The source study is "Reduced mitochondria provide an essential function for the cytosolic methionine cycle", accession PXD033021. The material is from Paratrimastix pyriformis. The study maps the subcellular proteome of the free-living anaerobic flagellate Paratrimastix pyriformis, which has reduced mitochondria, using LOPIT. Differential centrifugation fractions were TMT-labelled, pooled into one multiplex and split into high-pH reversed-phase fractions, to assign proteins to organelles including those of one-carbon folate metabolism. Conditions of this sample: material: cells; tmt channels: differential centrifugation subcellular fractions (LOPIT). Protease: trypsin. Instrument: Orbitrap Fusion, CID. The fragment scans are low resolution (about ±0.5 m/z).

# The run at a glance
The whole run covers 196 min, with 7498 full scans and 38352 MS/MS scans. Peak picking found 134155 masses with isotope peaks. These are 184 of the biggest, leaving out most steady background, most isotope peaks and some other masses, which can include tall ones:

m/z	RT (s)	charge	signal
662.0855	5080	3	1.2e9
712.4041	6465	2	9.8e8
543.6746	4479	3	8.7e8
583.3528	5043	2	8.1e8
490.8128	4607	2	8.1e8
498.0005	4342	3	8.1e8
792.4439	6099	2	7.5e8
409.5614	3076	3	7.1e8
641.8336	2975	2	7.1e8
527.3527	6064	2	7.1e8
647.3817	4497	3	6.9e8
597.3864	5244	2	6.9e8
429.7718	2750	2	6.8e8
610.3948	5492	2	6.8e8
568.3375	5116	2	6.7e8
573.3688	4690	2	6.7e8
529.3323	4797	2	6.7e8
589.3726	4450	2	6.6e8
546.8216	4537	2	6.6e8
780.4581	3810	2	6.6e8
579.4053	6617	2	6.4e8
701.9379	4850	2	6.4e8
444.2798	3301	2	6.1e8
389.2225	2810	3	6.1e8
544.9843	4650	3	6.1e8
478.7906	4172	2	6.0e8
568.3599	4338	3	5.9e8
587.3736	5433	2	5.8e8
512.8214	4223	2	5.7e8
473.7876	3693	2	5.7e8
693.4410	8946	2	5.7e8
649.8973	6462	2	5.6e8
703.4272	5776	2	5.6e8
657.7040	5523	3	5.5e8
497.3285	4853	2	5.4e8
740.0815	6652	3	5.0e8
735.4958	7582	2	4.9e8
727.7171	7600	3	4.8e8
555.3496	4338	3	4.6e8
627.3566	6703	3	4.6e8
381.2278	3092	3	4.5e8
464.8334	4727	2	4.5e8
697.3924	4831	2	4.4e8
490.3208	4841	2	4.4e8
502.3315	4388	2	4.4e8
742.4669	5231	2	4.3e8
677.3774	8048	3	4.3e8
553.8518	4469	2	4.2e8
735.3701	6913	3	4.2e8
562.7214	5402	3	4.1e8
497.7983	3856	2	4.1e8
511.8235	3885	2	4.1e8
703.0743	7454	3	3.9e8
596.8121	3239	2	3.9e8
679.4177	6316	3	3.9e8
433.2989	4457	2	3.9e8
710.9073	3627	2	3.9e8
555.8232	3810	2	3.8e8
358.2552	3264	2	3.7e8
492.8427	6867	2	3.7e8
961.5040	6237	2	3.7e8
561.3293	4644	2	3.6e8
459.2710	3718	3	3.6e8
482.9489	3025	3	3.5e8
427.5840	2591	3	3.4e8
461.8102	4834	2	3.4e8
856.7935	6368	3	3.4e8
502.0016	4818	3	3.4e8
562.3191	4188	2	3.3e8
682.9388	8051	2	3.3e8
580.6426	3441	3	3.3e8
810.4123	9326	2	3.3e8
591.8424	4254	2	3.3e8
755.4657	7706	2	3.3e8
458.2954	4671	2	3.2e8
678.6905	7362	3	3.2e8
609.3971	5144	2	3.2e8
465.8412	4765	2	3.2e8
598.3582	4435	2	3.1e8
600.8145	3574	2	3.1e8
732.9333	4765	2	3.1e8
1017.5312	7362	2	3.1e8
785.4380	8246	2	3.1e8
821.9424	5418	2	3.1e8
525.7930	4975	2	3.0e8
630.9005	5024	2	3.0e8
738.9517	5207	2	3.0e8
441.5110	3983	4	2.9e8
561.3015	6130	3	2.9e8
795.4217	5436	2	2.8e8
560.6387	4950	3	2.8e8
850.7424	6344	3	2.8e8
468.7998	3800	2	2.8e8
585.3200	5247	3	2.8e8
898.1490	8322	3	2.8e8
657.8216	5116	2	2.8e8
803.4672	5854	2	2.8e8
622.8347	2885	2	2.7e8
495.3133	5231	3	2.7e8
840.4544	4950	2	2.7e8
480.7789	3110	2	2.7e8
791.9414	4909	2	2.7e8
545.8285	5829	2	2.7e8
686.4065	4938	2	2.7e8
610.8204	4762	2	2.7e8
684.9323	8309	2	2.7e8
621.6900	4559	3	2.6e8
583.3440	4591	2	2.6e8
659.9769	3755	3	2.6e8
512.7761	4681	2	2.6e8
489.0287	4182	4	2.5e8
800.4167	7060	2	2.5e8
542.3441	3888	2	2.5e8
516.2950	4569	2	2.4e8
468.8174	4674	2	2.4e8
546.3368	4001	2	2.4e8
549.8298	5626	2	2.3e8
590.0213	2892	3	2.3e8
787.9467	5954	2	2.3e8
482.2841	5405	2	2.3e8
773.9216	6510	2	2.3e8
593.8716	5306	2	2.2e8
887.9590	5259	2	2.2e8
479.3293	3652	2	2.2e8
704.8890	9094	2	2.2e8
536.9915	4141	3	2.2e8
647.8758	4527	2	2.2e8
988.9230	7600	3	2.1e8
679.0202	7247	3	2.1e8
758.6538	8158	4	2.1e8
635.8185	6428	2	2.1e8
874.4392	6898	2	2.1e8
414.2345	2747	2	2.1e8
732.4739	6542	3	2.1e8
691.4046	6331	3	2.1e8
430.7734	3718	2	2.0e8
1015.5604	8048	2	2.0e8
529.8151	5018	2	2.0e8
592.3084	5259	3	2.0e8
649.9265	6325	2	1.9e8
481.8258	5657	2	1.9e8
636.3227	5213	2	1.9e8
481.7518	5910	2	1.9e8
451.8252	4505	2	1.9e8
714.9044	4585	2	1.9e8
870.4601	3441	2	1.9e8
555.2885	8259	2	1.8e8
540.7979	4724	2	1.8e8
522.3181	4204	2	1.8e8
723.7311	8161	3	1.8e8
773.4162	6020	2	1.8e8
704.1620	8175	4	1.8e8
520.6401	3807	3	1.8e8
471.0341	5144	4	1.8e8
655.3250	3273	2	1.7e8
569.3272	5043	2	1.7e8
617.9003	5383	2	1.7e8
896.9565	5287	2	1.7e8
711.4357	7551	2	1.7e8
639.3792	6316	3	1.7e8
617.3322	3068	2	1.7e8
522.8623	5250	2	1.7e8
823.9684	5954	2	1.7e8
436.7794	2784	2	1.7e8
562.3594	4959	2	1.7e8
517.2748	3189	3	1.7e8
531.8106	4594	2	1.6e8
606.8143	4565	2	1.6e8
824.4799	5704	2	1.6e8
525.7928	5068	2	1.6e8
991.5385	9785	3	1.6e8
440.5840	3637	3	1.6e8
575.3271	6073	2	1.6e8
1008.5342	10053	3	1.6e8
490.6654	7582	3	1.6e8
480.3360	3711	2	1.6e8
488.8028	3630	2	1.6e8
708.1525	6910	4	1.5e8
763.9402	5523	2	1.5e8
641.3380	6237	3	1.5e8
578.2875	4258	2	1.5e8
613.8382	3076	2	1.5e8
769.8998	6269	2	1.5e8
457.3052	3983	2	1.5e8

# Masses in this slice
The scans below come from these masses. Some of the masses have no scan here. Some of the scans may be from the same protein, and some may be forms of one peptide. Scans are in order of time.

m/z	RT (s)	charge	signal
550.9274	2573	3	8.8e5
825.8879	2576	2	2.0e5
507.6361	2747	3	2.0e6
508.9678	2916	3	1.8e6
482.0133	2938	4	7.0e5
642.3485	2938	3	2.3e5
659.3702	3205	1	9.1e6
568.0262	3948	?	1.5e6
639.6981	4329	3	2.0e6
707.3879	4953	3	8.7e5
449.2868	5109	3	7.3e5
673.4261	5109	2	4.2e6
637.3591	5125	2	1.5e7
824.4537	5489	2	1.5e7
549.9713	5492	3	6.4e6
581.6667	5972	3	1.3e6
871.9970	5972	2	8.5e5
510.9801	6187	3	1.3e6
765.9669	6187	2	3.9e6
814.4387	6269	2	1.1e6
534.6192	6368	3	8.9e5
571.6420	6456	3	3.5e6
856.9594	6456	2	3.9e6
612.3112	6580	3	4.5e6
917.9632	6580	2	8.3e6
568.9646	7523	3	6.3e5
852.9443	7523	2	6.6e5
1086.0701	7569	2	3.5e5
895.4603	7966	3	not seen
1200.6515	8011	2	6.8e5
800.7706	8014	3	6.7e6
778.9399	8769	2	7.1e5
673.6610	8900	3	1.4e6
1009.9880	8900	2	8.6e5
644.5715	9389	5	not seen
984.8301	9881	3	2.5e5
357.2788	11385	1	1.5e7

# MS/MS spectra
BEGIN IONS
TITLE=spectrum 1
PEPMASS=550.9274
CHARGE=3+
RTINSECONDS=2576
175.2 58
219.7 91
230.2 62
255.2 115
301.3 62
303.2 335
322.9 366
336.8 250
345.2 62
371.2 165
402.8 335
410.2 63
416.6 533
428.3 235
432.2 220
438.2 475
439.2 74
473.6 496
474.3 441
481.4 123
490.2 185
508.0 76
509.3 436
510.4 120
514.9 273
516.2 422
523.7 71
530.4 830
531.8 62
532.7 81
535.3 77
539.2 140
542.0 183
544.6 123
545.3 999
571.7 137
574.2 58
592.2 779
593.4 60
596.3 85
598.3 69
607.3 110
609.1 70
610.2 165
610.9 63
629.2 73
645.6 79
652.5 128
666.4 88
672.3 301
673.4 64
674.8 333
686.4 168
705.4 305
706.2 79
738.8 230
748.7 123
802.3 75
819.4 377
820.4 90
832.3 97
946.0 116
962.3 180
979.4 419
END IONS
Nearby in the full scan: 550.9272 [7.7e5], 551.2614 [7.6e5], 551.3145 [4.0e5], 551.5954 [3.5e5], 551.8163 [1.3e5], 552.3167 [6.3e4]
What it could be:
1. (+229.16)-AHAYC(+57.02)NLC(+57.02)EQR (99%)
Source protein: Nucleoprotein TPR (PAPYR_10645, A0ABQ8U850)
Fragment assignments:
175.2	y(1)+ +R
303.2	y(2)+ +Q
432.2	y(3)+ +E
592.2	y(4)+ +C(+57.02)
705.4	y(5)+ +L
819.4	y(6)+ +N
979.4	y(7)+ +C(+57.02)
490.2	y(7)++
571.7	y(8)++ +Y
607.3	y(9)++ +A
301.3	b(1)+ +(+229.16)-A
438.2	b(2)+ +H
219.7	b(2)++
509.3	b(3)+ +A
255.2	b(3)++
672.3	b(4)+ +Y
336.8	b(4)++
832.3	b(5)+ +C(+57.02)
416.6	b(5)++
473.6	b(6)++ +N
530.4	b(7)++ +L
610.2	b(8)++ +C(+57.02)
674.8	b(9)++ +E
738.8	b(10)++ +Q
574.2	y(4)-H2O+
598.3	y(9)-H2O++
481.4	y(7)-H2O++ or a(3)+
545.3	p-H2O+++
439.2	b(2)+ M+1
510.4	b(3)+ M+1
593.4	y(4)+ M+1
673.4	b(4)+ M+1
706.2	y(5)+ M+1
820.4	y(6)+ M+1

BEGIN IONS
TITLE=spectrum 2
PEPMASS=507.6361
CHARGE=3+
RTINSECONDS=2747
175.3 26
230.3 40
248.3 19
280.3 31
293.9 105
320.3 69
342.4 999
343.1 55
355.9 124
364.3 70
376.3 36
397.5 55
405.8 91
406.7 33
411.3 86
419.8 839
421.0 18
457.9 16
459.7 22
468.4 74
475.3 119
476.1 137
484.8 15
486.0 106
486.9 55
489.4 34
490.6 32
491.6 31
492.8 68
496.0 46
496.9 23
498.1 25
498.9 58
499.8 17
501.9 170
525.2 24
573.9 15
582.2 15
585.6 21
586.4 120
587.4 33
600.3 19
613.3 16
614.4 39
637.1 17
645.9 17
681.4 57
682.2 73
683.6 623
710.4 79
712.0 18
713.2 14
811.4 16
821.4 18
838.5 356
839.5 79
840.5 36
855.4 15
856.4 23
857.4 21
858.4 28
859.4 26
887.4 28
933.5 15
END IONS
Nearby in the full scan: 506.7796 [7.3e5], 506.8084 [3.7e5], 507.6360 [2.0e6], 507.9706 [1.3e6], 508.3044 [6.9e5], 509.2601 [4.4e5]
What it could be:
1. (+229.16)-GTHNAQPPLK(+229.16) (99%)
Source protein: Nucleoprotein TPR (PAPYR_10645, A0ABQ8U850)
Fragment assignments:
376.3	y(1)+ +K(+229.16)
489.4	y(2)+ +L
586.4	y(3)+ +P
293.9	y(3)++
683.6	y(4)+ +P
342.4	y(4)++
498.9	y(7)++ +NAQ
525.2	b(3)+ +(+229.16)-GTH
710.4	b(5)+ +NA
355.9	b(5)++
838.5	b(6)+ +Q
419.8	b(6)++
468.4	b(7)++ +P
501.9	p-H2O+++
587.4	y(3)+ M+1
839.5	b(6)+ M+1

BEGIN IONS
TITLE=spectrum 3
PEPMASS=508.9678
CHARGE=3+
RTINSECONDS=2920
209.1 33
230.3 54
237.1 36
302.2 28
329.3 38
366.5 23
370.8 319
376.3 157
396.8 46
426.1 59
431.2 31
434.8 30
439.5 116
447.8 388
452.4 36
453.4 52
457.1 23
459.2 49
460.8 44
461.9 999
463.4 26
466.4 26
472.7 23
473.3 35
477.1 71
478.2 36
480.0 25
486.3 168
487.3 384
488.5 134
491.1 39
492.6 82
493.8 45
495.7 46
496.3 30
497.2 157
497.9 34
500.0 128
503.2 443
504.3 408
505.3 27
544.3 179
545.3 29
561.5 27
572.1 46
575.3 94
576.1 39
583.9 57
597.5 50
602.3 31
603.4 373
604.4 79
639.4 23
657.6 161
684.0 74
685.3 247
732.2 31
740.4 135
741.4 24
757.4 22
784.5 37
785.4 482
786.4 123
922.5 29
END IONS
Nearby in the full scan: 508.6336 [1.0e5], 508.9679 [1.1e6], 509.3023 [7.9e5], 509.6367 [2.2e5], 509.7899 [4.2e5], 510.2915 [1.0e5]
What it could be:
1. (+229.16)-EGQLQHVQK(+229.16) (99%)
Source protein: Nucleoprotein TPR (PAPYR_10645, A0ABQ8U850)
Fragment assignments:
376.3	y(1)+ +K(+229.16)
504.3	y(2)+ +Q
603.4	y(3)+ +V
740.4	y(4)+ +H
370.8	y(4)++
434.8	y(5)++ +Q
583.9	y(8)++ +GQL
544.3	b(3)+ +(+229.16)-EGQ
785.4	b(5)+ +LQ
922.5	b(6)+ +H
461.9	b(6)++
575.3	b(8)++ +VQ
486.3	y(2)-H2O+
487.3	y(2)-NH3+
503.2	p-H2O+++
505.3	y(2)+ M+1
545.3	b(3)+ M+1
604.4	y(3)+ M+1
741.4	y(4)+ M+1
786.4	b(5)+ M+1

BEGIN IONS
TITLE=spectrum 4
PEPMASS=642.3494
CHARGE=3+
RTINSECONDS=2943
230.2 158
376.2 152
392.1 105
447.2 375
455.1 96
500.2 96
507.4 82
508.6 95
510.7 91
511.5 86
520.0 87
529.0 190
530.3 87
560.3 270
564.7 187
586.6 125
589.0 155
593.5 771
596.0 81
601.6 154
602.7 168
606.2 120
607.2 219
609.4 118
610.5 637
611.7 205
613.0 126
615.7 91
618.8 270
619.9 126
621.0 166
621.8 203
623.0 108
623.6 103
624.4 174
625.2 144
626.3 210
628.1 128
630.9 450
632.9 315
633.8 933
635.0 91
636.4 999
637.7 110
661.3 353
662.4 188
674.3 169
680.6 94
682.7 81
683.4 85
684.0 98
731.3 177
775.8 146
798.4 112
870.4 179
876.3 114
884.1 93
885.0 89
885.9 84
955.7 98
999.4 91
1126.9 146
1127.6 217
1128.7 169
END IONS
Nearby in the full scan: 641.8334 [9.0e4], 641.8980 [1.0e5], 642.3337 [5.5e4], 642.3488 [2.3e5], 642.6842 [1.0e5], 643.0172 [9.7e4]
What it could be:
1. (+229.16)-MHAATEEQHTLAK(+229.16) (99%)
Source protein: Nucleoprotein TPR (PAPYR_10645, A0ABQ8U850)
Fragment assignments:
376.2	y(1)+ +K(+229.16)
447.2	y(2)+ +A
560.3	y(3)+ +L
661.3	y(4)+ +T
798.4	y(5)+ +H
870.4	b(6)+
999.4	b(7)+ +E
500.2	b(7)++
564.7	b(8)++ +Q
632.9	b(9)++ +H
683.4	b(10)++ +T
775.8	b(12)++ +LA
674.3	b(10)-H2O++
636.4	p-H2O+++
662.4	y(4)+ M+1

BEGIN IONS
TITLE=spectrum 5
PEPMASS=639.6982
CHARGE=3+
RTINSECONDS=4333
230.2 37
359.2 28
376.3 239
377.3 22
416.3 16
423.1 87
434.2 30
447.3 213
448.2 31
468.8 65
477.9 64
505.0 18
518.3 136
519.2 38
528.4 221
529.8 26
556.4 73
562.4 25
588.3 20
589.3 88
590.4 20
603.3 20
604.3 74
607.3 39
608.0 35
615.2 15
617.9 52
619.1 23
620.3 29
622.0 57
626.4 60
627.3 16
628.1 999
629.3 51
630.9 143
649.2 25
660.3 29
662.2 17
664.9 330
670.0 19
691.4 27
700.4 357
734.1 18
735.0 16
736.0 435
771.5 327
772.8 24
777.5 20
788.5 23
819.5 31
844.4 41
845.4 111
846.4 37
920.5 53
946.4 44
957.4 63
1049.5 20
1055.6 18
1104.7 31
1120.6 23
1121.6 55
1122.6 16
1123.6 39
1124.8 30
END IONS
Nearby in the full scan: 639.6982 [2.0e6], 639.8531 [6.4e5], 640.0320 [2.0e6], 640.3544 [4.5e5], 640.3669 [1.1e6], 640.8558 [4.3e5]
What it could be:
1. (+229.16)-GQLEATQTAQAAAAK(+229.16) (99%)
Source protein: Nucleoprotein TPR (PAPYR_10645, A0ABQ8U850)
Fragment assignments:
376.3	y(1)+ +K(+229.16)
447.3	y(2)+ +A
518.3	y(3)+ +A
589.3	y(4)+ +A
788.5	y(6)+ +QA
630.9	y(11)++
528.4	b(3)+ +(+229.16)-GQL
957.4	b(7)+
529.8	b(8)++ +T
664.9	b(11)++ +AQA
700.4	b(12)++ +A
736.0	b(13)++ +A
771.5	b(14)++ +A
359.2	y(1)-NH3+
620.3	b(10)-H2O++
691.4	b(12)-H2O++
377.3	y(1)+ M+1
448.2	y(2)+ M+1
519.2	y(3)+ M+1
590.4	y(4)+ M+1

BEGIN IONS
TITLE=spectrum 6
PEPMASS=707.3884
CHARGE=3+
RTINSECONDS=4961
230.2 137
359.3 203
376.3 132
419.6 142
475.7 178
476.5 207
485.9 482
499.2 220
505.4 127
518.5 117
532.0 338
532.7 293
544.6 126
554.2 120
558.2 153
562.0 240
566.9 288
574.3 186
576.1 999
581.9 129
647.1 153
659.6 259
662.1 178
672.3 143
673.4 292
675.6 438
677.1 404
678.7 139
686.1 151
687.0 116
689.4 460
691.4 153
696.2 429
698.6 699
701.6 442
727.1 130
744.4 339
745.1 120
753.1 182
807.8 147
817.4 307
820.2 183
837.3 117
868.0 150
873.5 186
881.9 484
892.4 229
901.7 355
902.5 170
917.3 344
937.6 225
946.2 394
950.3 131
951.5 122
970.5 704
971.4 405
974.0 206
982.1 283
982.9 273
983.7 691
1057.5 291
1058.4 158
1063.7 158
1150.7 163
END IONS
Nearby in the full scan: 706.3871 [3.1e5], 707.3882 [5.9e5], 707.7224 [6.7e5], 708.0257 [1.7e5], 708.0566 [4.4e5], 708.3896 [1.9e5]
What it could be:
1. (+229.16)-PRPPC(+57.02)LLSPEQQEAIR (99%)
Source protein: Eukaryotic translation initiation factor 3 subunit B (PAPYR_5684, A0ABQ8UJ95)
Fragment assignments:
359.3	y(3)+ +AIR
744.4	y(6)+ +QQE
873.5	y(7)+ +E
970.5	y(8)+ +P
485.9	y(8)++
1057.5	y(9)+ +S
837.3	b(5)+
419.6	b(5)++
475.7	b(6)++ +L
1063.7	b(7)+ +L
1150.7	b(8)+ +S
576.1	b(8)++
753.1	b(11)++ +PEQ
817.4	b(12)++ +Q
881.9	b(13)++ +E
917.3	b(14)++ +A
974.0	b(15)++ +I
566.9	b(8)-H2O++
701.6	p-H2O+++
971.4	y(8)+ M+1
1058.4	y(9)+ M+1

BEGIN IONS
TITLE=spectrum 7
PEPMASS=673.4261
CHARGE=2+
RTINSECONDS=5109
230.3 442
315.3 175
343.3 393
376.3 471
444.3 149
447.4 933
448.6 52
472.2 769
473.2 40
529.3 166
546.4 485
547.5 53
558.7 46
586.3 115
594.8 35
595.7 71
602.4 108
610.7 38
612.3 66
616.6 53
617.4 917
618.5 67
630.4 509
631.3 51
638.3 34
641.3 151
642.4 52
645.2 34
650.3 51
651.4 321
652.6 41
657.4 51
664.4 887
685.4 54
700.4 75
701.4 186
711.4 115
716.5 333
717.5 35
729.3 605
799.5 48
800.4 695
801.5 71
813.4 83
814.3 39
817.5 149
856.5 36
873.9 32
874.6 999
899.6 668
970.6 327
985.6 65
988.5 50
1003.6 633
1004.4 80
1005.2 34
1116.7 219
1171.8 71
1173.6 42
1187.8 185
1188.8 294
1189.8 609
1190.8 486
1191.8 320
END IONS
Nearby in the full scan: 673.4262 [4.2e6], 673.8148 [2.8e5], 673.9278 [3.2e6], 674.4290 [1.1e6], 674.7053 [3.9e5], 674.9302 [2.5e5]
What it could be:
1. (+229.16)-LEGTVAVAK(+229.16) (99%)
Source protein: mitogen-activated protein kinase kinase (PAPYR_6804, A0ABQ8ULM3)
Fragment assignments:
376.3	y(1)+ +K(+229.16)
447.4	y(2)+ +A
546.4	y(3)+ +V
617.4	y(4)+ +A
716.5	y(5)+ +V
817.5	y(6)+ +T
874.6	y(7)+ +G
1003.6	y(8)+ +E
343.3	b(1)+ +(+229.16)-L
472.2	b(2)+ +E
529.3	b(3)+ +G
630.4	b(4)+ +T
729.3	b(5)+ +V
800.4	b(6)+ +A
899.6	b(7)+ +V
970.6	b(8)+ +A
799.5	y(6)-H2O+
856.5	y(7)-H2O+
985.6	y(8)-H2O+
612.3	b(4)-H2O+
711.4	b(5)-H2O+
315.3	a(1)+
444.3	a(2)+
602.4	a(4)+
701.4	a(5)+
664.4	p-H2O++
473.2	b(2)+ M+1
547.5	y(3)+ M+1
618.5	y(4)+ M+1
631.3	b(4)+ M+1
717.5	y(5)+ M+1
801.5	b(6)+ M+1

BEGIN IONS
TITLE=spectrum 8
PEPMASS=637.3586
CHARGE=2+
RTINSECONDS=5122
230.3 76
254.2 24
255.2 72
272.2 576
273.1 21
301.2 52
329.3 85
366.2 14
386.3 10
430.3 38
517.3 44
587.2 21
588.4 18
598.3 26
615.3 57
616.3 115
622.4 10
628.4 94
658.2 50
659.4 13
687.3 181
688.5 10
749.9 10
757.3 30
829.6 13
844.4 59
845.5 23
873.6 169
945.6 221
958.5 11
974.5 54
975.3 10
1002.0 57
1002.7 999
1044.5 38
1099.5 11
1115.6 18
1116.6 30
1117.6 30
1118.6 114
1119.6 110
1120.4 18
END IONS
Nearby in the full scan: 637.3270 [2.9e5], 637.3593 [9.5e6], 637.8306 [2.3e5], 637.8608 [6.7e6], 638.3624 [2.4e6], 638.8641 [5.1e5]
What it could be:
1. (+229.16)-VTSVAWEPR (99%)
Source protein: Eukaryotic translation initiation factor 3 subunit B (PAPYR_5684, A0ABQ8UJ95)
Fragment assignments:
272.2	y(2)+ +PR
587.2	y(4)+ +WE
658.2	y(5)+ +A
757.3	y(6)+ +V
844.4	y(7)+ +S
945.6	y(8)+ +T
329.3	b(1)+ +(+229.16)-V
430.3	b(2)+ +T
517.3	b(3)+ +S
616.3	b(4)+ +V
687.3	b(5)+ +A
873.6	b(6)+ +W
1002.7	b(7)+ +E
1099.5	b(8)+ +P
254.2	y(2)-H2O+
255.2	y(2)-NH3+
598.3	b(4)-H2O+
301.2	a(1)+
974.5	a(7)+
628.4	p-H2O++
688.5	b(5)+ M+1

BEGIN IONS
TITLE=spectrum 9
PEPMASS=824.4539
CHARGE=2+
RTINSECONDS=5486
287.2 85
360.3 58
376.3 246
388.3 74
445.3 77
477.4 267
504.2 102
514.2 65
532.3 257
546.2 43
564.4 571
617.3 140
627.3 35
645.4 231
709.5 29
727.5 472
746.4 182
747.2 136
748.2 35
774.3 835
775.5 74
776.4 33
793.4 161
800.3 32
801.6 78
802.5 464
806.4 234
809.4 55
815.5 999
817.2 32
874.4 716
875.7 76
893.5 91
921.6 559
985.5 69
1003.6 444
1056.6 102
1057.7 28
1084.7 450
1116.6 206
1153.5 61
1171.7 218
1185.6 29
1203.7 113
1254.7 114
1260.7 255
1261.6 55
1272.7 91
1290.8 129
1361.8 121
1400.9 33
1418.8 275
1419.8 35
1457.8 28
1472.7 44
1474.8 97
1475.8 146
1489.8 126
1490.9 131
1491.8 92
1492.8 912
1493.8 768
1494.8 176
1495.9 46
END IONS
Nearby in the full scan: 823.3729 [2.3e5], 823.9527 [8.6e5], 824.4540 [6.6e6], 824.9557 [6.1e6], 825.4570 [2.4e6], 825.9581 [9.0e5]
What it could be:
1. (+229.16)-GTGSLEFYSTK(+229.16) (99%)
Source protein: Eukaryotic translation initiation factor 3 subunit B (PAPYR_5684, A0ABQ8UJ95)
Fragment assignments:
376.3	y(1)+ +K(+229.16)
477.4	y(2)+ +T
564.4	y(3)+ +S
727.5	y(4)+ +Y
874.4	y(5)+ +F
1003.6	y(6)+ +E
1116.6	y(7)+ +L
1203.7	y(8)+ +S
1260.7	y(9)+ +G
1361.8	y(10)+ +T
287.2	b(1)+ +(+229.16)-G
388.3	b(2)+ +T
445.3	b(3)+ +G
532.3	b(4)+ +S
645.4	b(5)+ +L
921.6	b(7)+ +EF
1084.7	b(8)+ +Y
1171.7	b(9)+ +S
1272.7	b(10)+ +T
709.5	y(4)-H2O+
985.5	y(6)-H2O+
1185.6	y(8)-H2O+
514.2	b(4)-H2O+
627.3	b(5)-H2O+
1153.5	b(9)-H2O+
1254.7	b(10)-H2O+
360.3	a(2)+
893.5	a(7)+
1056.6	a(8)+
815.5	p-H2O++
1261.6	y(9)+ M+1

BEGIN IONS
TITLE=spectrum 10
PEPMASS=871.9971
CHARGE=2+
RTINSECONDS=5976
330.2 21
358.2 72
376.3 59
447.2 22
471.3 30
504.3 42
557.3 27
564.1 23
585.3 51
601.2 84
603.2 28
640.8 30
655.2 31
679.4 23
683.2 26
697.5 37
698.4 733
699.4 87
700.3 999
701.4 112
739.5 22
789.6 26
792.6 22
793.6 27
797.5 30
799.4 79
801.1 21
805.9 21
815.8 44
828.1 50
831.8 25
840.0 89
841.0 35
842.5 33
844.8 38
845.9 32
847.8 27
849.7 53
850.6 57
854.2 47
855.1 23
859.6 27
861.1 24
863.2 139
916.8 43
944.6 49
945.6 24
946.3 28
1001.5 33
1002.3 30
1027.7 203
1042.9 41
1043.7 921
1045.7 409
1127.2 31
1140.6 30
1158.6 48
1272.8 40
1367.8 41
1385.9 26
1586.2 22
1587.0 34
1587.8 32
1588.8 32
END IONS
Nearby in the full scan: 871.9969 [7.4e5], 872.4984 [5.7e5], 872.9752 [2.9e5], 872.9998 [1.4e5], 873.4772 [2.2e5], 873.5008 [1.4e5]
What it could be:
1. (+229.16)-QLNDPFTPPGAK(+229.16) (99%)
Source protein: histone acetyltransferase (PAPYR_1805, A0ABQ8URD5)
Fragment assignments:
376.3	y(1)+ +K(+229.16)
447.2	y(2)+ +A
504.3	y(3)+ +G
601.2	y(4)+ +P
698.4	y(5)+ +P
799.4	y(6)+ +T
1043.7	y(8)+ +PF
1158.6	y(9)+ +D
1272.8	y(10)+ +N
1385.9	y(11)+ +L
471.3	b(2)+ +(+229.16)-QL
585.3	b(3)+ +N
700.3	b(4)+ +D
797.5	b(5)+ +P
944.6	b(6)+ +F
1045.7	b(7)+ +T
1140.6	y(9)-H2O+
683.2	b(4)-NH3+
1027.7	b(7)-H2O+
330.2	a(1)+
557.3	a(3)+
863.2	p-H2O++
699.4	y(5)+ M+1
701.4	b(4)+ M+1
945.6	b(6)+ M+1

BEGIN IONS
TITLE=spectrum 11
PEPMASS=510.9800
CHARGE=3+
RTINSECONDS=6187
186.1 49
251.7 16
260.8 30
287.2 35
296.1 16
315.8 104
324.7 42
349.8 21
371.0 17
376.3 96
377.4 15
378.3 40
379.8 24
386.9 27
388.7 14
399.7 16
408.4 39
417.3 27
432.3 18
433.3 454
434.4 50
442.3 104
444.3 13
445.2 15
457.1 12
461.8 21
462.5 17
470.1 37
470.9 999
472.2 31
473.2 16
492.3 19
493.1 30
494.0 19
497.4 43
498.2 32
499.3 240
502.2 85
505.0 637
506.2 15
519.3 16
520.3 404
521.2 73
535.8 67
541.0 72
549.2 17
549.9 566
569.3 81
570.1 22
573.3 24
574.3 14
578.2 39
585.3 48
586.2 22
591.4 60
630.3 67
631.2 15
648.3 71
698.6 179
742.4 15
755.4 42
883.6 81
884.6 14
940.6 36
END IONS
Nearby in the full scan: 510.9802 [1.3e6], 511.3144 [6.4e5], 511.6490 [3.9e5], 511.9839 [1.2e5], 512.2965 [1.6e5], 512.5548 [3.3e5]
What it could be:
1. (+229.16)-LELLGQGASGK(+229.16) (99%)
Source protein: mitogen-activated protein kinase kinase (PAPYR_6804, A0ABQ8ULM3)
Fragment assignments:
376.3	y(1)+ +K(+229.16)
433.3	y(2)+ +G
520.3	y(3)+ +S
260.8	y(3)++
591.4	y(4)+ +A
648.3	y(5)+ +G
324.7	y(5)++
417.3	y(7)++ +GQ
472.2	b(2)+ +(+229.16)-LE
585.3	b(3)+ +L
698.6	b(4)+ +L
755.4	b(5)+ +G
378.3	b(5)++
883.6	b(6)+ +Q
442.3	b(6)++
940.6	b(7)+ +G
470.9	b(7)++
549.9	b(9)++ +AS
573.3	y(4)-H2O+
315.8	y(5)-H2O++
461.8	b(7)-H2O++
497.4	b(8)-H2O++
569.3	b(10)-H2O++
505.0	p-H2O+++
377.4	y(1)+ M+1
434.4	y(2)+ M+1
521.2	y(3)+ M+1
586.2	b(3)+ M+1
884.6	b(6)+ M+1

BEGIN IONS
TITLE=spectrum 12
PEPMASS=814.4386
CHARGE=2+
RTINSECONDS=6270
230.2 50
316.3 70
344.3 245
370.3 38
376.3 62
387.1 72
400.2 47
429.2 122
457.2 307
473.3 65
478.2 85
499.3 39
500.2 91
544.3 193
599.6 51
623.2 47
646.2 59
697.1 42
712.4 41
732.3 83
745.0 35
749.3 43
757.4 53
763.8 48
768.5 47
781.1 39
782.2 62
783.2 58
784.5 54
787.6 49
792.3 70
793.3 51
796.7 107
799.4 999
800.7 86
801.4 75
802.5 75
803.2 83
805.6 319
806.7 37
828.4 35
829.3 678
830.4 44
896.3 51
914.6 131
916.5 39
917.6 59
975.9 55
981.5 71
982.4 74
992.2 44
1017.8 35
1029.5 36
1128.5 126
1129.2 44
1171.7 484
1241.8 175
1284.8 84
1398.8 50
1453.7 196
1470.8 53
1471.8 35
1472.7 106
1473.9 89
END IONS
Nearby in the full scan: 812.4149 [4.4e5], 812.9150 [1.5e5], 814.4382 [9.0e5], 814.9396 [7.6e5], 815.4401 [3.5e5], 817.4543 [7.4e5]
What it could be:
1. (+229.16)-NLPC(+57.02)N(+0.98)SLVLPDR (99%)
Source protein: Eukaryotic translation initiation factor 3 subunit B (PAPYR_5684, A0ABQ8UJ95)
Fragment assignments:
387.1	y(3)+ +PDR
500.2	y(4)+ +L
712.4	y(6)+ +LV
799.4	y(7)+ +S
400.2	y(7)++
914.6	y(8)+ +N(+0.98)
1171.7	y(10)+ +PC(+57.02)
1284.8	y(11)+ +L
344.3	b(1)+ +(+229.16)-N
457.2	b(2)+ +L
829.3	b(5)+ +PC(+57.02)N(+0.98)
916.5	b(6)+ +S
1029.5	b(7)+ +L
1128.5	b(8)+ +V
1241.8	b(9)+ +L
1453.7	b(11)+ +PD
370.3	y(3)-NH3+
316.3	a(1)+
429.2	a(2)+
805.6	p-H2O++
830.4	b(5)+ M+1

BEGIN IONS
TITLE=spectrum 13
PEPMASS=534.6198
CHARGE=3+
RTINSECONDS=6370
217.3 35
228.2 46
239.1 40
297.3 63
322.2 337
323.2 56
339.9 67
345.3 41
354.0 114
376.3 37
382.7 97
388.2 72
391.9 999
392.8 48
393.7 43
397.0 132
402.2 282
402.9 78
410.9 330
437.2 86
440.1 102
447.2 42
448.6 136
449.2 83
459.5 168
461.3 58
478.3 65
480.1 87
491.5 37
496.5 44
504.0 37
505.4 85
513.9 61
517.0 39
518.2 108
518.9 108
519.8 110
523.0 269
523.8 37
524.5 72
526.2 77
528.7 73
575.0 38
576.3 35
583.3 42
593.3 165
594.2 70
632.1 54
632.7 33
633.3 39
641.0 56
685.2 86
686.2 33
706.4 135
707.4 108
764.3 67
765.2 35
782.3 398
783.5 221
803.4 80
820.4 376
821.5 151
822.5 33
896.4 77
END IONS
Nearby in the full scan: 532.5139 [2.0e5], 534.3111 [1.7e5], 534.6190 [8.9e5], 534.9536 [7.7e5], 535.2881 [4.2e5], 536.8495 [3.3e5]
What it could be:
1. THQIILNPFTDFR (99%)
Source protein: Eukaryotic translation initiation factor 3 subunit B (PAPYR_5684, A0ABQ8UJ95)
Fragment assignments:
322.2	y(2)+ +FR
437.2	y(3)+ +D
685.2	y(5)+ +FT
782.3	y(6)+ +P
391.9	y(6)++
896.4	y(7)+ +N
448.6	y(7)++
505.4	y(8)++ +L
239.1	b(2)+ +TH
480.1	b(4)+ +QI
593.3	b(5)+ +I
706.4	b(6)+ +L
354.0	b(6)++
820.4	b(7)+ +N
410.9	b(7)++
459.5	b(8)++ +P
583.3	b(10)++ +FT
764.3	y(6)-H2O+
382.7	y(6)-H2O++
576.3	b(5)-NH3+
803.4	b(7)-NH3+
594.2	b(5)+ M+1
686.2	y(5)+ M+1
765.2	y(6)-H2O+ M+1
783.5	y(6)+ M+1
821.5	b(7)+ M+1

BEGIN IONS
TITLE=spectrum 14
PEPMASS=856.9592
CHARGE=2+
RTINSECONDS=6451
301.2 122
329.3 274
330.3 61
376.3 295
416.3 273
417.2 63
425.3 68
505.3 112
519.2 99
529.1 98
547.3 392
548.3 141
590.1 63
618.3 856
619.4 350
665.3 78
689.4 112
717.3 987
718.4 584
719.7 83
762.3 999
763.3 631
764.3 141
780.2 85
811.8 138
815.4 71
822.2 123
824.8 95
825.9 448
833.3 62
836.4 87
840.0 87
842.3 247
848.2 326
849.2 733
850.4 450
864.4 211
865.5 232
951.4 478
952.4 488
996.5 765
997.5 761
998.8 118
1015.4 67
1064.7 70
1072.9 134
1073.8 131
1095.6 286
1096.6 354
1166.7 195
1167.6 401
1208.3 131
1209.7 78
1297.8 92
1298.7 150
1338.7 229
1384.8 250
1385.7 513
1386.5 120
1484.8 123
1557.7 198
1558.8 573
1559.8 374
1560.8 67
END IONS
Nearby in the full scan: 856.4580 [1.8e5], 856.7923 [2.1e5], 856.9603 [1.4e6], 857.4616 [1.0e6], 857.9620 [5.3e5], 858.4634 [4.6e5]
What it could be:
1. (+229.16)-VSMAVFSPC(+57.02)EK(+229.16) (99%)
Source protein: Eukaryotic translation initiation factor 3 subunit B (PAPYR_5684, A0ABQ8UJ95)
Fragment assignments:
376.3	y(1)+ +K(+229.16)
505.3	y(2)+ +E
665.3	y(3)+ +C(+57.02)
762.3	y(4)+ +P
849.2	y(5)+ +S
425.3	y(5)++
996.5	y(6)+ +F
1095.6	y(7)+ +V
1166.7	y(8)+ +A
1297.8	y(9)+ +M
1384.8	y(10)+ +S
329.3	b(1)+ +(+229.16)-V
416.3	b(2)+ +S
547.3	b(3)+ +M
618.3	b(4)+ +A
717.3	b(5)+ +V
864.4	b(6)+ +F
951.4	b(7)+ +S
529.1	b(3)-H2O+
301.2	a(1)+
519.2	a(3)+
590.1	a(4)+
689.4	a(5)+
848.2	p-H2O++
417.2	b(2)+ M+1
548.3	b(3)+ M+1
619.4	b(4)+ M+1
718.4	b(5)+ M+1
763.3	y(4)+ M+1
850.4	y(5)+ M+1

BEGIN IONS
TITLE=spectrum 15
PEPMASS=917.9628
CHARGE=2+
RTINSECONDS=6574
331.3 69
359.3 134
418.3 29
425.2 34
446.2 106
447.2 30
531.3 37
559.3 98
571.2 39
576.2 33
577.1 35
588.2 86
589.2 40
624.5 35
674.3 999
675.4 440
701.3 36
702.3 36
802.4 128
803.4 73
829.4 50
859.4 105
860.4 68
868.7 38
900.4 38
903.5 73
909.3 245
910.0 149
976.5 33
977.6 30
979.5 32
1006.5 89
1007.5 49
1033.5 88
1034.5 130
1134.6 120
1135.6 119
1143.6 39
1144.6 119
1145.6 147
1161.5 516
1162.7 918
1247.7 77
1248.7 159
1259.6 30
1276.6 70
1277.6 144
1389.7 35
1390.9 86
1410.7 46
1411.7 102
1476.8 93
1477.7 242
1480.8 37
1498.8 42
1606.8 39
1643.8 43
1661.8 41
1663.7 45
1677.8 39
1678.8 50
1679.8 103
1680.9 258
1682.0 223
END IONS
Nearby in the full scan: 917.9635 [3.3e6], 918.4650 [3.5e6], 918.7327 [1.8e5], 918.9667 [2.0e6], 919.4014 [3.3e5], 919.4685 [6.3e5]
What it could be:
1. (+229.16)-ESLDQGFQIYSYR (99%)
Source protein: Eukaryotic translation initiation factor 3 subunit B (PAPYR_5684, A0ABQ8UJ95)
Fragment assignments:
425.2	y(3)+ +SYR
588.2	y(4)+ +Y
701.3	y(5)+ +I
829.4	y(6)+ +Q
976.5	y(7)+ +F
1033.5	y(8)+ +G
1161.5	y(9)+ +Q
1276.6	y(10)+ +D
1389.7	y(11)+ +L
1476.8	y(12)+ +S
359.3	b(1)+ +(+229.16)-E
446.2	b(2)+ +S
559.3	b(3)+ +L
674.3	b(4)+ +D
802.4	b(5)+ +Q
859.4	b(6)+ +G
1006.5	b(7)+ +F
1134.6	b(8)+ +Q
1247.7	b(9)+ +I
1410.7	b(10)+ +Y
571.2	y(4)-NH3+
1143.6	y(9)-H2O+
1144.6	y(9)-NH3+
1259.6	y(10)-NH3+
1480.8	b(11)-NH3+
1643.8	b(12)-NH3+
331.3	a(1)+
418.3	a(2)+
531.3	a(3)+
447.2	b(2)+ M+1
589.2	y(4)+ M+1
675.4	b(4)+ M+1
803.4	b(5)+ M+1
860.4	b(6)+ M+1
1007.5	b(7)+ M+1

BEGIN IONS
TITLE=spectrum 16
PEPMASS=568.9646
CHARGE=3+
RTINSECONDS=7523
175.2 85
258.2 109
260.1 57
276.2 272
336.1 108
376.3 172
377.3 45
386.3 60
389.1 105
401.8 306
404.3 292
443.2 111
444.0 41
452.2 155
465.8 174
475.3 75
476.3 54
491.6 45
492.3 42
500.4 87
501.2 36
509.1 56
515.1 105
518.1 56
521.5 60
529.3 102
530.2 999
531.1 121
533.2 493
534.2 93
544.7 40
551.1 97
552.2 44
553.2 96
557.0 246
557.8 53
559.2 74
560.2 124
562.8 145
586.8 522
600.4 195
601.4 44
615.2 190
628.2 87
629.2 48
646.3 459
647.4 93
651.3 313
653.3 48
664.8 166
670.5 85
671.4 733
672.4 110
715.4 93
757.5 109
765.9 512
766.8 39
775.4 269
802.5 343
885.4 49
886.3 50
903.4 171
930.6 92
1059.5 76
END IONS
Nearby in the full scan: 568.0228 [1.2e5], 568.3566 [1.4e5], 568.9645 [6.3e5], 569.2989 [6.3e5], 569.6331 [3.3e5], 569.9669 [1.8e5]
What it could be:
1. (+229.16)-DLAAAMQELEQTR (99%)
Source protein: Nucleoprotein TPR (PAPYR_10645, A0ABQ8U850)
Fragment assignments:
175.2	y(1)+ +R
276.2	y(2)+ +T
404.3	y(3)+ +Q
533.2	y(4)+ +E
646.3	y(5)+ +L
775.4	y(6)+ +E
903.4	y(7)+ +Q
452.2	y(7)++
553.2	y(9)++ +AM
529.3	b(3)+ +(+229.16)-DLA
600.4	b(4)+ +A
671.4	b(5)+ +A
336.1	b(5)++
802.5	b(6)+ +M
401.8	b(6)++
930.6	b(7)+ +Q
465.8	b(7)++
1059.5	b(8)+ +E
530.2	b(8)++
586.8	b(9)++ +L
651.3	b(10)++ +E
715.4	b(11)++ +Q
765.9	b(12)++ +T
258.2	y(2)-H2O+
386.3	y(3)-H2O+
443.2	y(7)-H2O++
653.3	b(5)-H2O+
534.2	y(4)+ M+1
601.4	b(4)+ M+1
647.4	y(5)+ M+1
672.4	b(5)+ M+1

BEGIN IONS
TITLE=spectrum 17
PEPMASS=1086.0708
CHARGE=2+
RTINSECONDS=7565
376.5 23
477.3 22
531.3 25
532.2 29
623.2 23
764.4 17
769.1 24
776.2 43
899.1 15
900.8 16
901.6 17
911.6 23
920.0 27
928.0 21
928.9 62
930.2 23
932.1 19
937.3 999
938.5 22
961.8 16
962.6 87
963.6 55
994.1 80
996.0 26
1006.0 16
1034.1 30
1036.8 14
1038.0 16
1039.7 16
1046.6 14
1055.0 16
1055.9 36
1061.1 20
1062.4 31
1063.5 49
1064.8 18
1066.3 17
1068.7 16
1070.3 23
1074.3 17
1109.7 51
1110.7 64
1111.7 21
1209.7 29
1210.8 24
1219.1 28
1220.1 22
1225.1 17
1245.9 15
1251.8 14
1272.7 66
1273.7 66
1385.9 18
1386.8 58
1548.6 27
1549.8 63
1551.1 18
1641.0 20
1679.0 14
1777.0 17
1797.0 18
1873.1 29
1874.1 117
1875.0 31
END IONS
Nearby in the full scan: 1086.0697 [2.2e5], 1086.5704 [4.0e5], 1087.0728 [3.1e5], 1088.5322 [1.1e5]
What it could be:
1. NAIPGGIYLYFGENNATK(+229.16) (99%)
Source protein: Eukaryotic translation initiation factor 3 subunit B (PAPYR_5684, A0ABQ8UJ95)
Fragment assignments:
376.5	y(1)+ +K(+229.16)
477.3	y(2)+ +T
962.6	y(7)+
1109.7	y(8)+ +F
1272.7	y(9)+ +Y
1873.1	y(15)+
937.3	y(15)++
1209.7	b(11)+
531.3	y(3)-NH3+
928.0	y(15)-H2O++
963.6	y(7)+ M+1
1210.8	b(11)+ M+1
1273.7	y(9)+ M+1

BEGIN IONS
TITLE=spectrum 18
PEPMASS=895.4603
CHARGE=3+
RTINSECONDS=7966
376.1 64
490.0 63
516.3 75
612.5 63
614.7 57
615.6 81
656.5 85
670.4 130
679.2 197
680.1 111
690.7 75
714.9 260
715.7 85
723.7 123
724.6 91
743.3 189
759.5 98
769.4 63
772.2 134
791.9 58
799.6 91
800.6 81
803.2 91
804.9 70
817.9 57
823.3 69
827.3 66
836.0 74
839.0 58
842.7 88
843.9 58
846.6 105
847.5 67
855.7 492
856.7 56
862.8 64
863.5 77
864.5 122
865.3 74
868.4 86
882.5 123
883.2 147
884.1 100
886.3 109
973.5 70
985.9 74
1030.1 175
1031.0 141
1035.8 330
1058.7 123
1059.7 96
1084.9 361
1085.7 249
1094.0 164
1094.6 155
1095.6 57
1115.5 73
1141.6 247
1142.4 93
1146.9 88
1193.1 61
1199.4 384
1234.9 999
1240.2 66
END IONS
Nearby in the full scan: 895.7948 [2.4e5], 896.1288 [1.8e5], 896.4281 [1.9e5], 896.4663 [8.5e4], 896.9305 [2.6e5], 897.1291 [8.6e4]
What it could be: no confident match

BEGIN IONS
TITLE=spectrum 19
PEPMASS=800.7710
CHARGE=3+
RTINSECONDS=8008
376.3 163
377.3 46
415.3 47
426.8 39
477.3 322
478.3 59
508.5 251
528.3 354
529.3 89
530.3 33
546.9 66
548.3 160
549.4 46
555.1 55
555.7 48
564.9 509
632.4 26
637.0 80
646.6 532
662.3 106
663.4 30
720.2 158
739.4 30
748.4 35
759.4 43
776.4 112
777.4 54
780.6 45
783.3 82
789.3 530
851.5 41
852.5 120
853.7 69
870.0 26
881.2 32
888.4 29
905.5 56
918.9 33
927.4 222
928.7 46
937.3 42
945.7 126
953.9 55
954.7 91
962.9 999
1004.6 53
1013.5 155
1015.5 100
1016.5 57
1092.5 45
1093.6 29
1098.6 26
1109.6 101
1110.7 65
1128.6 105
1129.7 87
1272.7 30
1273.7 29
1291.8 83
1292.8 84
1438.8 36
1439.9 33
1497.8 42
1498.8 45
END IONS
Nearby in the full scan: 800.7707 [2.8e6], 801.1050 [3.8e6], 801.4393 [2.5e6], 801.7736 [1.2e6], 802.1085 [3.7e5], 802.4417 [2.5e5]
Compared with scan 17, this peptide measures about 229.16 Da heavier. Shared peaks include that scan's y(1)+, y(2)+, y(8)+ and y(9)+. Shifted by that mass: scan 17's b(11)+ to 1438.8.
What it could be:
1. (+229.16)-NAIPGGIYLYFGENNATK(+229.16) (99%)
Source protein: Eukaryotic translation initiation factor 3 subunit B (PAPYR_5684, A0ABQ8UJ95)
Fragment assignments:
376.3	y(1)+ +K(+229.16)
477.3	y(2)+ +T
548.3	y(3)+ +A
662.3	y(4)+ +N
776.4	y(5)+ +N
905.5	y(6)+ +E
1109.6	y(8)+ +FG
1272.7	y(9)+ +Y
637.0	y(9)++
415.3	b(2)+ +(+229.16)-NA
528.3	b(3)+ +I
739.4	b(6)+ +PGG
852.5	b(7)+ +I
1015.5	b(8)+ +Y
508.5	b(8)++
1128.6	b(9)+ +L
564.9	b(9)++
1291.8	b(10)+ +Y
646.6	b(10)++
1438.8	b(11)+ +F
720.2	b(11)++
748.4	b(12)++ +G
870.0	b(14)++ +EN
927.4	b(15)++ +N
962.9	b(16)++ +A
1013.5	b(17)++ +T
759.4	y(5)-NH3+
1092.5	y(8)-NH3+
377.3	y(1)+ M+1
478.3	y(2)+ M+1
529.3	b(3)+ M+1
549.4	y(3)+ M+1
663.4	y(4)+ M+1
777.4	y(5)+ M+1
853.7	b(7)+ M+1
1016.5	b(8)+ M+1
1093.6	y(8)-NH3+ M+1
1129.7	b(9)+ M+1
1292.8	b(10)+ M+1
1439.9	b(11)+ M+1

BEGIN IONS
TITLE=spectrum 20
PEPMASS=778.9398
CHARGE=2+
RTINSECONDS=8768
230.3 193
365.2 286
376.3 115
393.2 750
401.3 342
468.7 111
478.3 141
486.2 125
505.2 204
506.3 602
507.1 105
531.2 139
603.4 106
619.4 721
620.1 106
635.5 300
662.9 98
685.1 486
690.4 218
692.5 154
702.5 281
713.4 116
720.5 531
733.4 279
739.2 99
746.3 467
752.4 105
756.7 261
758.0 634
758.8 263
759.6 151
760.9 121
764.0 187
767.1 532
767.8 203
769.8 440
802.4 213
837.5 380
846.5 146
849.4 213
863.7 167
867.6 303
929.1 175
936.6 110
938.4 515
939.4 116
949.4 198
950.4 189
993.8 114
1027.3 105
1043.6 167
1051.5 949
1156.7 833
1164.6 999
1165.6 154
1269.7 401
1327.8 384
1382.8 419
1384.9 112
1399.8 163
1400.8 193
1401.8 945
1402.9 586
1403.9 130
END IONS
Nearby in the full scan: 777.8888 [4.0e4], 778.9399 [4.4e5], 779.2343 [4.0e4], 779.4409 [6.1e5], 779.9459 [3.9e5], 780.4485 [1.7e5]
What it could be:
1. (+229.16)-YLLTFC(+57.02)EILR (99%)
Source protein: Eukaryotic translation initiation factor 3 subunit B (PAPYR_5684, A0ABQ8UJ95)
Fragment assignments:
401.3	y(3)+ +ILR
690.4	y(5)+ +C(+57.02)E
837.5	y(6)+ +F
938.4	y(7)+ +T
1051.5	y(8)+ +L
1164.6	y(9)+ +L
393.2	b(1)+ +(+229.16)-Y
506.3	b(2)+ +L
619.4	b(3)+ +L
720.5	b(4)+ +T
867.6	b(5)+ +F
1156.7	b(7)+ +C(+57.02)E
1269.7	b(8)+ +I
1382.8	b(9)+ +L
702.5	b(4)-H2O+
365.2	a(1)+
478.3	a(2)+
692.5	a(4)+
769.8	p-H2O++
939.4	y(7)+ M+1
1165.6	y(9)+ M+1

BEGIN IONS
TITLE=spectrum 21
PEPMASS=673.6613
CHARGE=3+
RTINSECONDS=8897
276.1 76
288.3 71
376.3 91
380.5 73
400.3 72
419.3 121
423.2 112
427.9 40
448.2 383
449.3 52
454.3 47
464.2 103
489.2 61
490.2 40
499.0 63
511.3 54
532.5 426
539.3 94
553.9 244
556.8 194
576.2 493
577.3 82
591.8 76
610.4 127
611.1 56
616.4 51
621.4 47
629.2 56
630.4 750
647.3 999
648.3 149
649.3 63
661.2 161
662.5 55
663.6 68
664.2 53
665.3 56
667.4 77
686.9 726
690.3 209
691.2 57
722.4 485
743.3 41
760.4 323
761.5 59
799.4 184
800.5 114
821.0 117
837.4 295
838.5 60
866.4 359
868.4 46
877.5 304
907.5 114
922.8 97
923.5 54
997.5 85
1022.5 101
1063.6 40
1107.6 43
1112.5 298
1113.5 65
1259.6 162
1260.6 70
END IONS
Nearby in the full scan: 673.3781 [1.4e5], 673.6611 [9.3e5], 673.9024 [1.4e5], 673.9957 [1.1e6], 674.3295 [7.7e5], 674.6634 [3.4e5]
What it could be:
1. (+229.16)-FSPEFC(+57.02)DFIAQC(+57.02)LR (99%)
Source protein: mitogen-activated protein kinase kinase (PAPYR_6804, A0ABQ8ULM3)
Fragment assignments:
288.3	y(2)+ +LR
448.2	y(3)+ +C(+57.02)
576.2	y(4)+ +Q
647.3	y(5)+ +A
760.4	y(6)+ +I
907.5	y(7)+ +F
454.3	y(7)++
1022.5	y(8)+ +D
591.8	y(9)++ +C(+57.02)
665.3	y(10)++ +F
464.2	b(2)+ +(+229.16)-FS
690.3	b(4)+ +PE
837.4	b(5)+ +F
419.3	b(5)++
997.5	b(6)+ +C(+57.02)
1112.5	b(7)+ +D
556.8	b(7)++
1259.6	b(8)+ +F
630.4	b(8)++
686.9	b(9)++ +I
722.4	b(10)++ +A
866.4	b(12)++ +QC(+57.02)
922.8	b(13)++ +L
629.2	y(5)-H2O+
743.3	y(6)-NH3+
621.4	b(8)-H2O++
449.3	y(3)+ M+1
577.3	y(4)+ M+1
648.3	y(5)+ M+1
691.2	b(4)+ M+1
761.5	y(6)+ M+1
838.5	b(5)+ M+1
1113.5	b(7)+ M+1
1260.6	b(8)+ M+1

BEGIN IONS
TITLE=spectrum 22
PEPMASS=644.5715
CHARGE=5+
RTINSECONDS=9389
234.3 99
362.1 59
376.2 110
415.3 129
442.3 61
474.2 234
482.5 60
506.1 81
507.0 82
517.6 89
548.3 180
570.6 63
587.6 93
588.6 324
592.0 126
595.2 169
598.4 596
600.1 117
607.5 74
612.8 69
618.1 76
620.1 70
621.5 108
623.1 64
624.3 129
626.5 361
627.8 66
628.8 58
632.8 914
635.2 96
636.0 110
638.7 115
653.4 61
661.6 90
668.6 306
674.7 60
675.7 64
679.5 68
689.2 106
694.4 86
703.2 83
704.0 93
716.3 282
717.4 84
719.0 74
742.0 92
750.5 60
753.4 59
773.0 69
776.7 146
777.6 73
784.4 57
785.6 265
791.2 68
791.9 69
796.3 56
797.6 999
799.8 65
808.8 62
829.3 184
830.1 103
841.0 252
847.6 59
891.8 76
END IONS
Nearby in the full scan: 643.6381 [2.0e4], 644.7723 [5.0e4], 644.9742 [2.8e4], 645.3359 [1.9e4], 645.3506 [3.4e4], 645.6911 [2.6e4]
What it could be: unknown

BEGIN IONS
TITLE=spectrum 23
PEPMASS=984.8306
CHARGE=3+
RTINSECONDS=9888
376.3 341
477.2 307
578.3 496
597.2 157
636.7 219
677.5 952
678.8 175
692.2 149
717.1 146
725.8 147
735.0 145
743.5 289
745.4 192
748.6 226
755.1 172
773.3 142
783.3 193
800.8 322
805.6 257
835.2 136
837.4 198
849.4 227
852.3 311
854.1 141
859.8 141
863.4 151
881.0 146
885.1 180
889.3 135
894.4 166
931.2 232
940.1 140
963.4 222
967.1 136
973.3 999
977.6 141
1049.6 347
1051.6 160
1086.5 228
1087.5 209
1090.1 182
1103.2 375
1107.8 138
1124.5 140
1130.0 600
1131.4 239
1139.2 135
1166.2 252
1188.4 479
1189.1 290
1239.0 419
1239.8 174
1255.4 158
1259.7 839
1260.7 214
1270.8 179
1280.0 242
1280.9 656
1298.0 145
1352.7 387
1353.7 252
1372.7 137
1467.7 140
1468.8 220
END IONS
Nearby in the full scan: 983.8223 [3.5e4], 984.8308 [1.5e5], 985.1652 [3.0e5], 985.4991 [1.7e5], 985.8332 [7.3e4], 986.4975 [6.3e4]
What it could be:
1. FNDQFEAQWWDPVQLAQTAVTTK(+229.16) (99%)
Source protein: Eukaryotic translation initiation factor 3 subunit B (PAPYR_5684, A0ABQ8UJ95)
Fragment assignments:
376.3	y(1)+ +K(+229.16)
477.2	y(2)+ +T
578.3	y(3)+ +T
677.5	y(4)+ +V
748.6	y(5)+ +A
849.4	y(6)+ +T
977.6	y(7)+ +Q
743.5	y(12)++
800.8	y(13)++ +D
894.4	y(14)++ +W
1086.5	y(17)++ +AQW
852.3	b(7)+
1352.7	b(10)+ +QWW
1467.7	b(11)+ +D
1103.2	b(18)++
1188.4	b(20)++ +AV
1239.0	b(21)++ +T
885.1	y(14)-H2O++
835.2	b(7)-NH3+
963.4	b(8)-NH3+
1353.7	b(10)+ M+1

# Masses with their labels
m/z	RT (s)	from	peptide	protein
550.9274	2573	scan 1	(+229.16)-AHAYC(+57.02)NLC(+57.02)EQR	Nucleoprotein TPR (A0ABQ8U850)
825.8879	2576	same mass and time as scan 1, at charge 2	(+229.16)-AHAYC(+57.02)NLC(+57.02)EQR	Nucleoprotein TPR (A0ABQ8U850)
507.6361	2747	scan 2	(+229.16)-GTHNAQPPLK(+229.16)	Nucleoprotein TPR (A0ABQ8U850)
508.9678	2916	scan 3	(+229.16)-EGQLQHVQK(+229.16)	Nucleoprotein TPR (A0ABQ8U850)
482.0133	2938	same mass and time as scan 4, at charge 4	(+229.16)-MHAATEEQHTLAK(+229.16)	Nucleoprotein TPR (A0ABQ8U850)
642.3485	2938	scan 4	(+229.16)-MHAATEEQHTLAK(+229.16)	Nucleoprotein TPR (A0ABQ8U850)
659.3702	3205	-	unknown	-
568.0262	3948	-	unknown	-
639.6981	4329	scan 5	(+229.16)-GQLEATQTAQAAAAK(+229.16)	Nucleoprotein TPR (A0ABQ8U850)
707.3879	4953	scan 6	(+229.16)-PRPPC(+57.02)LLSPEQQEAIR	Eukaryotic translation initiation factor 3 subunit B (A0ABQ8UJ95)
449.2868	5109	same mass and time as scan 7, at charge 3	(+229.16)-LEGTVAVAK(+229.16)	mitogen-activated protein kinase kinase (A0ABQ8ULM3)
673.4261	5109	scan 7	(+229.16)-LEGTVAVAK(+229.16)	mitogen-activated protein kinase kinase (A0ABQ8ULM3)
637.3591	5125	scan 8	(+229.16)-VTSVAWEPR	Eukaryotic translation initiation factor 3 subunit B (A0ABQ8UJ95)
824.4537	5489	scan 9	(+229.16)-GTGSLEFYSTK(+229.16)	Eukaryotic translation initiation factor 3 subunit B (A0ABQ8UJ95)
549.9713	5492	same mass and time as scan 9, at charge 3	(+229.16)-GTGSLEFYSTK(+229.16)	Eukaryotic translation initiation factor 3 subunit B (A0ABQ8UJ95)
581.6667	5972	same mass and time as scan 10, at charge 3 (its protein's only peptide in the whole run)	(+229.16)-QLNDPFTPPGAK(+229.16)	histone acetyltransferase (A0ABQ8URD5) (rests on one peptide)
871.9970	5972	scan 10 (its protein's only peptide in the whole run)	(+229.16)-QLNDPFTPPGAK(+229.16)	histone acetyltransferase (A0ABQ8URD5) (rests on one peptide)
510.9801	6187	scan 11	(+229.16)-LELLGQGASGK(+229.16)	mitogen-activated protein kinase kinase (A0ABQ8ULM3)
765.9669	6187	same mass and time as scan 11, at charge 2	(+229.16)-LELLGQGASGK(+229.16)	mitogen-activated protein kinase kinase (A0ABQ8ULM3)
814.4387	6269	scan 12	(+229.16)-NLPC(+57.02)N(+0.98)SLVLPDR	Eukaryotic translation initiation factor 3 subunit B (A0ABQ8UJ95)
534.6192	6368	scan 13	THQIILNPFTDFR	Eukaryotic translation initiation factor 3 subunit B (A0ABQ8UJ95)
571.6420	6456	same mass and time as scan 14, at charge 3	(+229.16)-VSMAVFSPC(+57.02)EK(+229.16)	Eukaryotic translation initiation factor 3 subunit B (A0ABQ8UJ95)
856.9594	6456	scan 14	(+229.16)-VSMAVFSPC(+57.02)EK(+229.16)	Eukaryotic translation initiation factor 3 subunit B (A0ABQ8UJ95)
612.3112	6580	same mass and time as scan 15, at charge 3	(+229.16)-ESLDQGFQIYSYR	Eukaryotic translation initiation factor 3 subunit B (A0ABQ8UJ95)
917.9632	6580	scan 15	(+229.16)-ESLDQGFQIYSYR	Eukaryotic translation initiation factor 3 subunit B (A0ABQ8UJ95)
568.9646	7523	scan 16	(+229.16)-DLAAAMQELEQTR	Nucleoprotein TPR (A0ABQ8U850)
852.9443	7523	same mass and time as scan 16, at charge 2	(+229.16)-DLAAAMQELEQTR	Nucleoprotein TPR (A0ABQ8U850)
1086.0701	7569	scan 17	NAIPGGIYLYFGENNATK(+229.16)	Eukaryotic translation initiation factor 3 subunit B (A0ABQ8UJ95)
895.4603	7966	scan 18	unknown	-
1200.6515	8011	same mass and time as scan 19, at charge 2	(+229.16)-NAIPGGIYLYFGENNATK(+229.16)	Eukaryotic translation initiation factor 3 subunit B (A0ABQ8UJ95)
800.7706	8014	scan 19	(+229.16)-NAIPGGIYLYFGENNATK(+229.16)	Eukaryotic translation initiation factor 3 subunit B (A0ABQ8UJ95)
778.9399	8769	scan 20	(+229.16)-YLLTFC(+57.02)EILR	Eukaryotic translation initiation factor 3 subunit B (A0ABQ8UJ95)
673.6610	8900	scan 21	(+229.16)-FSPEFC(+57.02)DFIAQC(+57.02)LR	mitogen-activated protein kinase kinase (A0ABQ8ULM3)
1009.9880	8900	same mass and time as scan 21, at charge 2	(+229.16)-FSPEFC(+57.02)DFIAQC(+57.02)LR	mitogen-activated protein kinase kinase (A0ABQ8ULM3)
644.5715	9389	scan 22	unknown	-
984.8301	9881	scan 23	FNDQFEAQWWDPVQLAQTAVTTK(+229.16)	Eukaryotic translation initiation factor 3 subunit B (A0ABQ8UJ95)
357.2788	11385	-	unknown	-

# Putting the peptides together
- Scans 1, 2, 3, 4, 5 and 16: 6 peptides of Nucleoprotein TPR (PAPYR_10645, A0ABQ8U850). These scans cover residues 124-134, 154-163, 323-337, 924-932, 1239-1251 and 1293-1305 of its 1552 residues.
- Scans 6, 8, 9, 12, 13, 14, 15, 17, 19, 20 and 23: 10 peptides of Eukaryotic translation initiation factor 3 subunit B (PAPYR_5684, A0ABQ8UJ95). These scans cover residues 63-80, 108-120, 160-182, 225-245, 445-465, 521-531, 564-576 and 595-610 of its 745 residues.
- Scans 7, 11 and 21: 3 peptides of mitogen-activated protein kinase kinase (PAPYR_6804, A0ABQ8ULM3). These scans cover residues 952-962, 1082-1090 and 1163-1176 of its 1323 residues.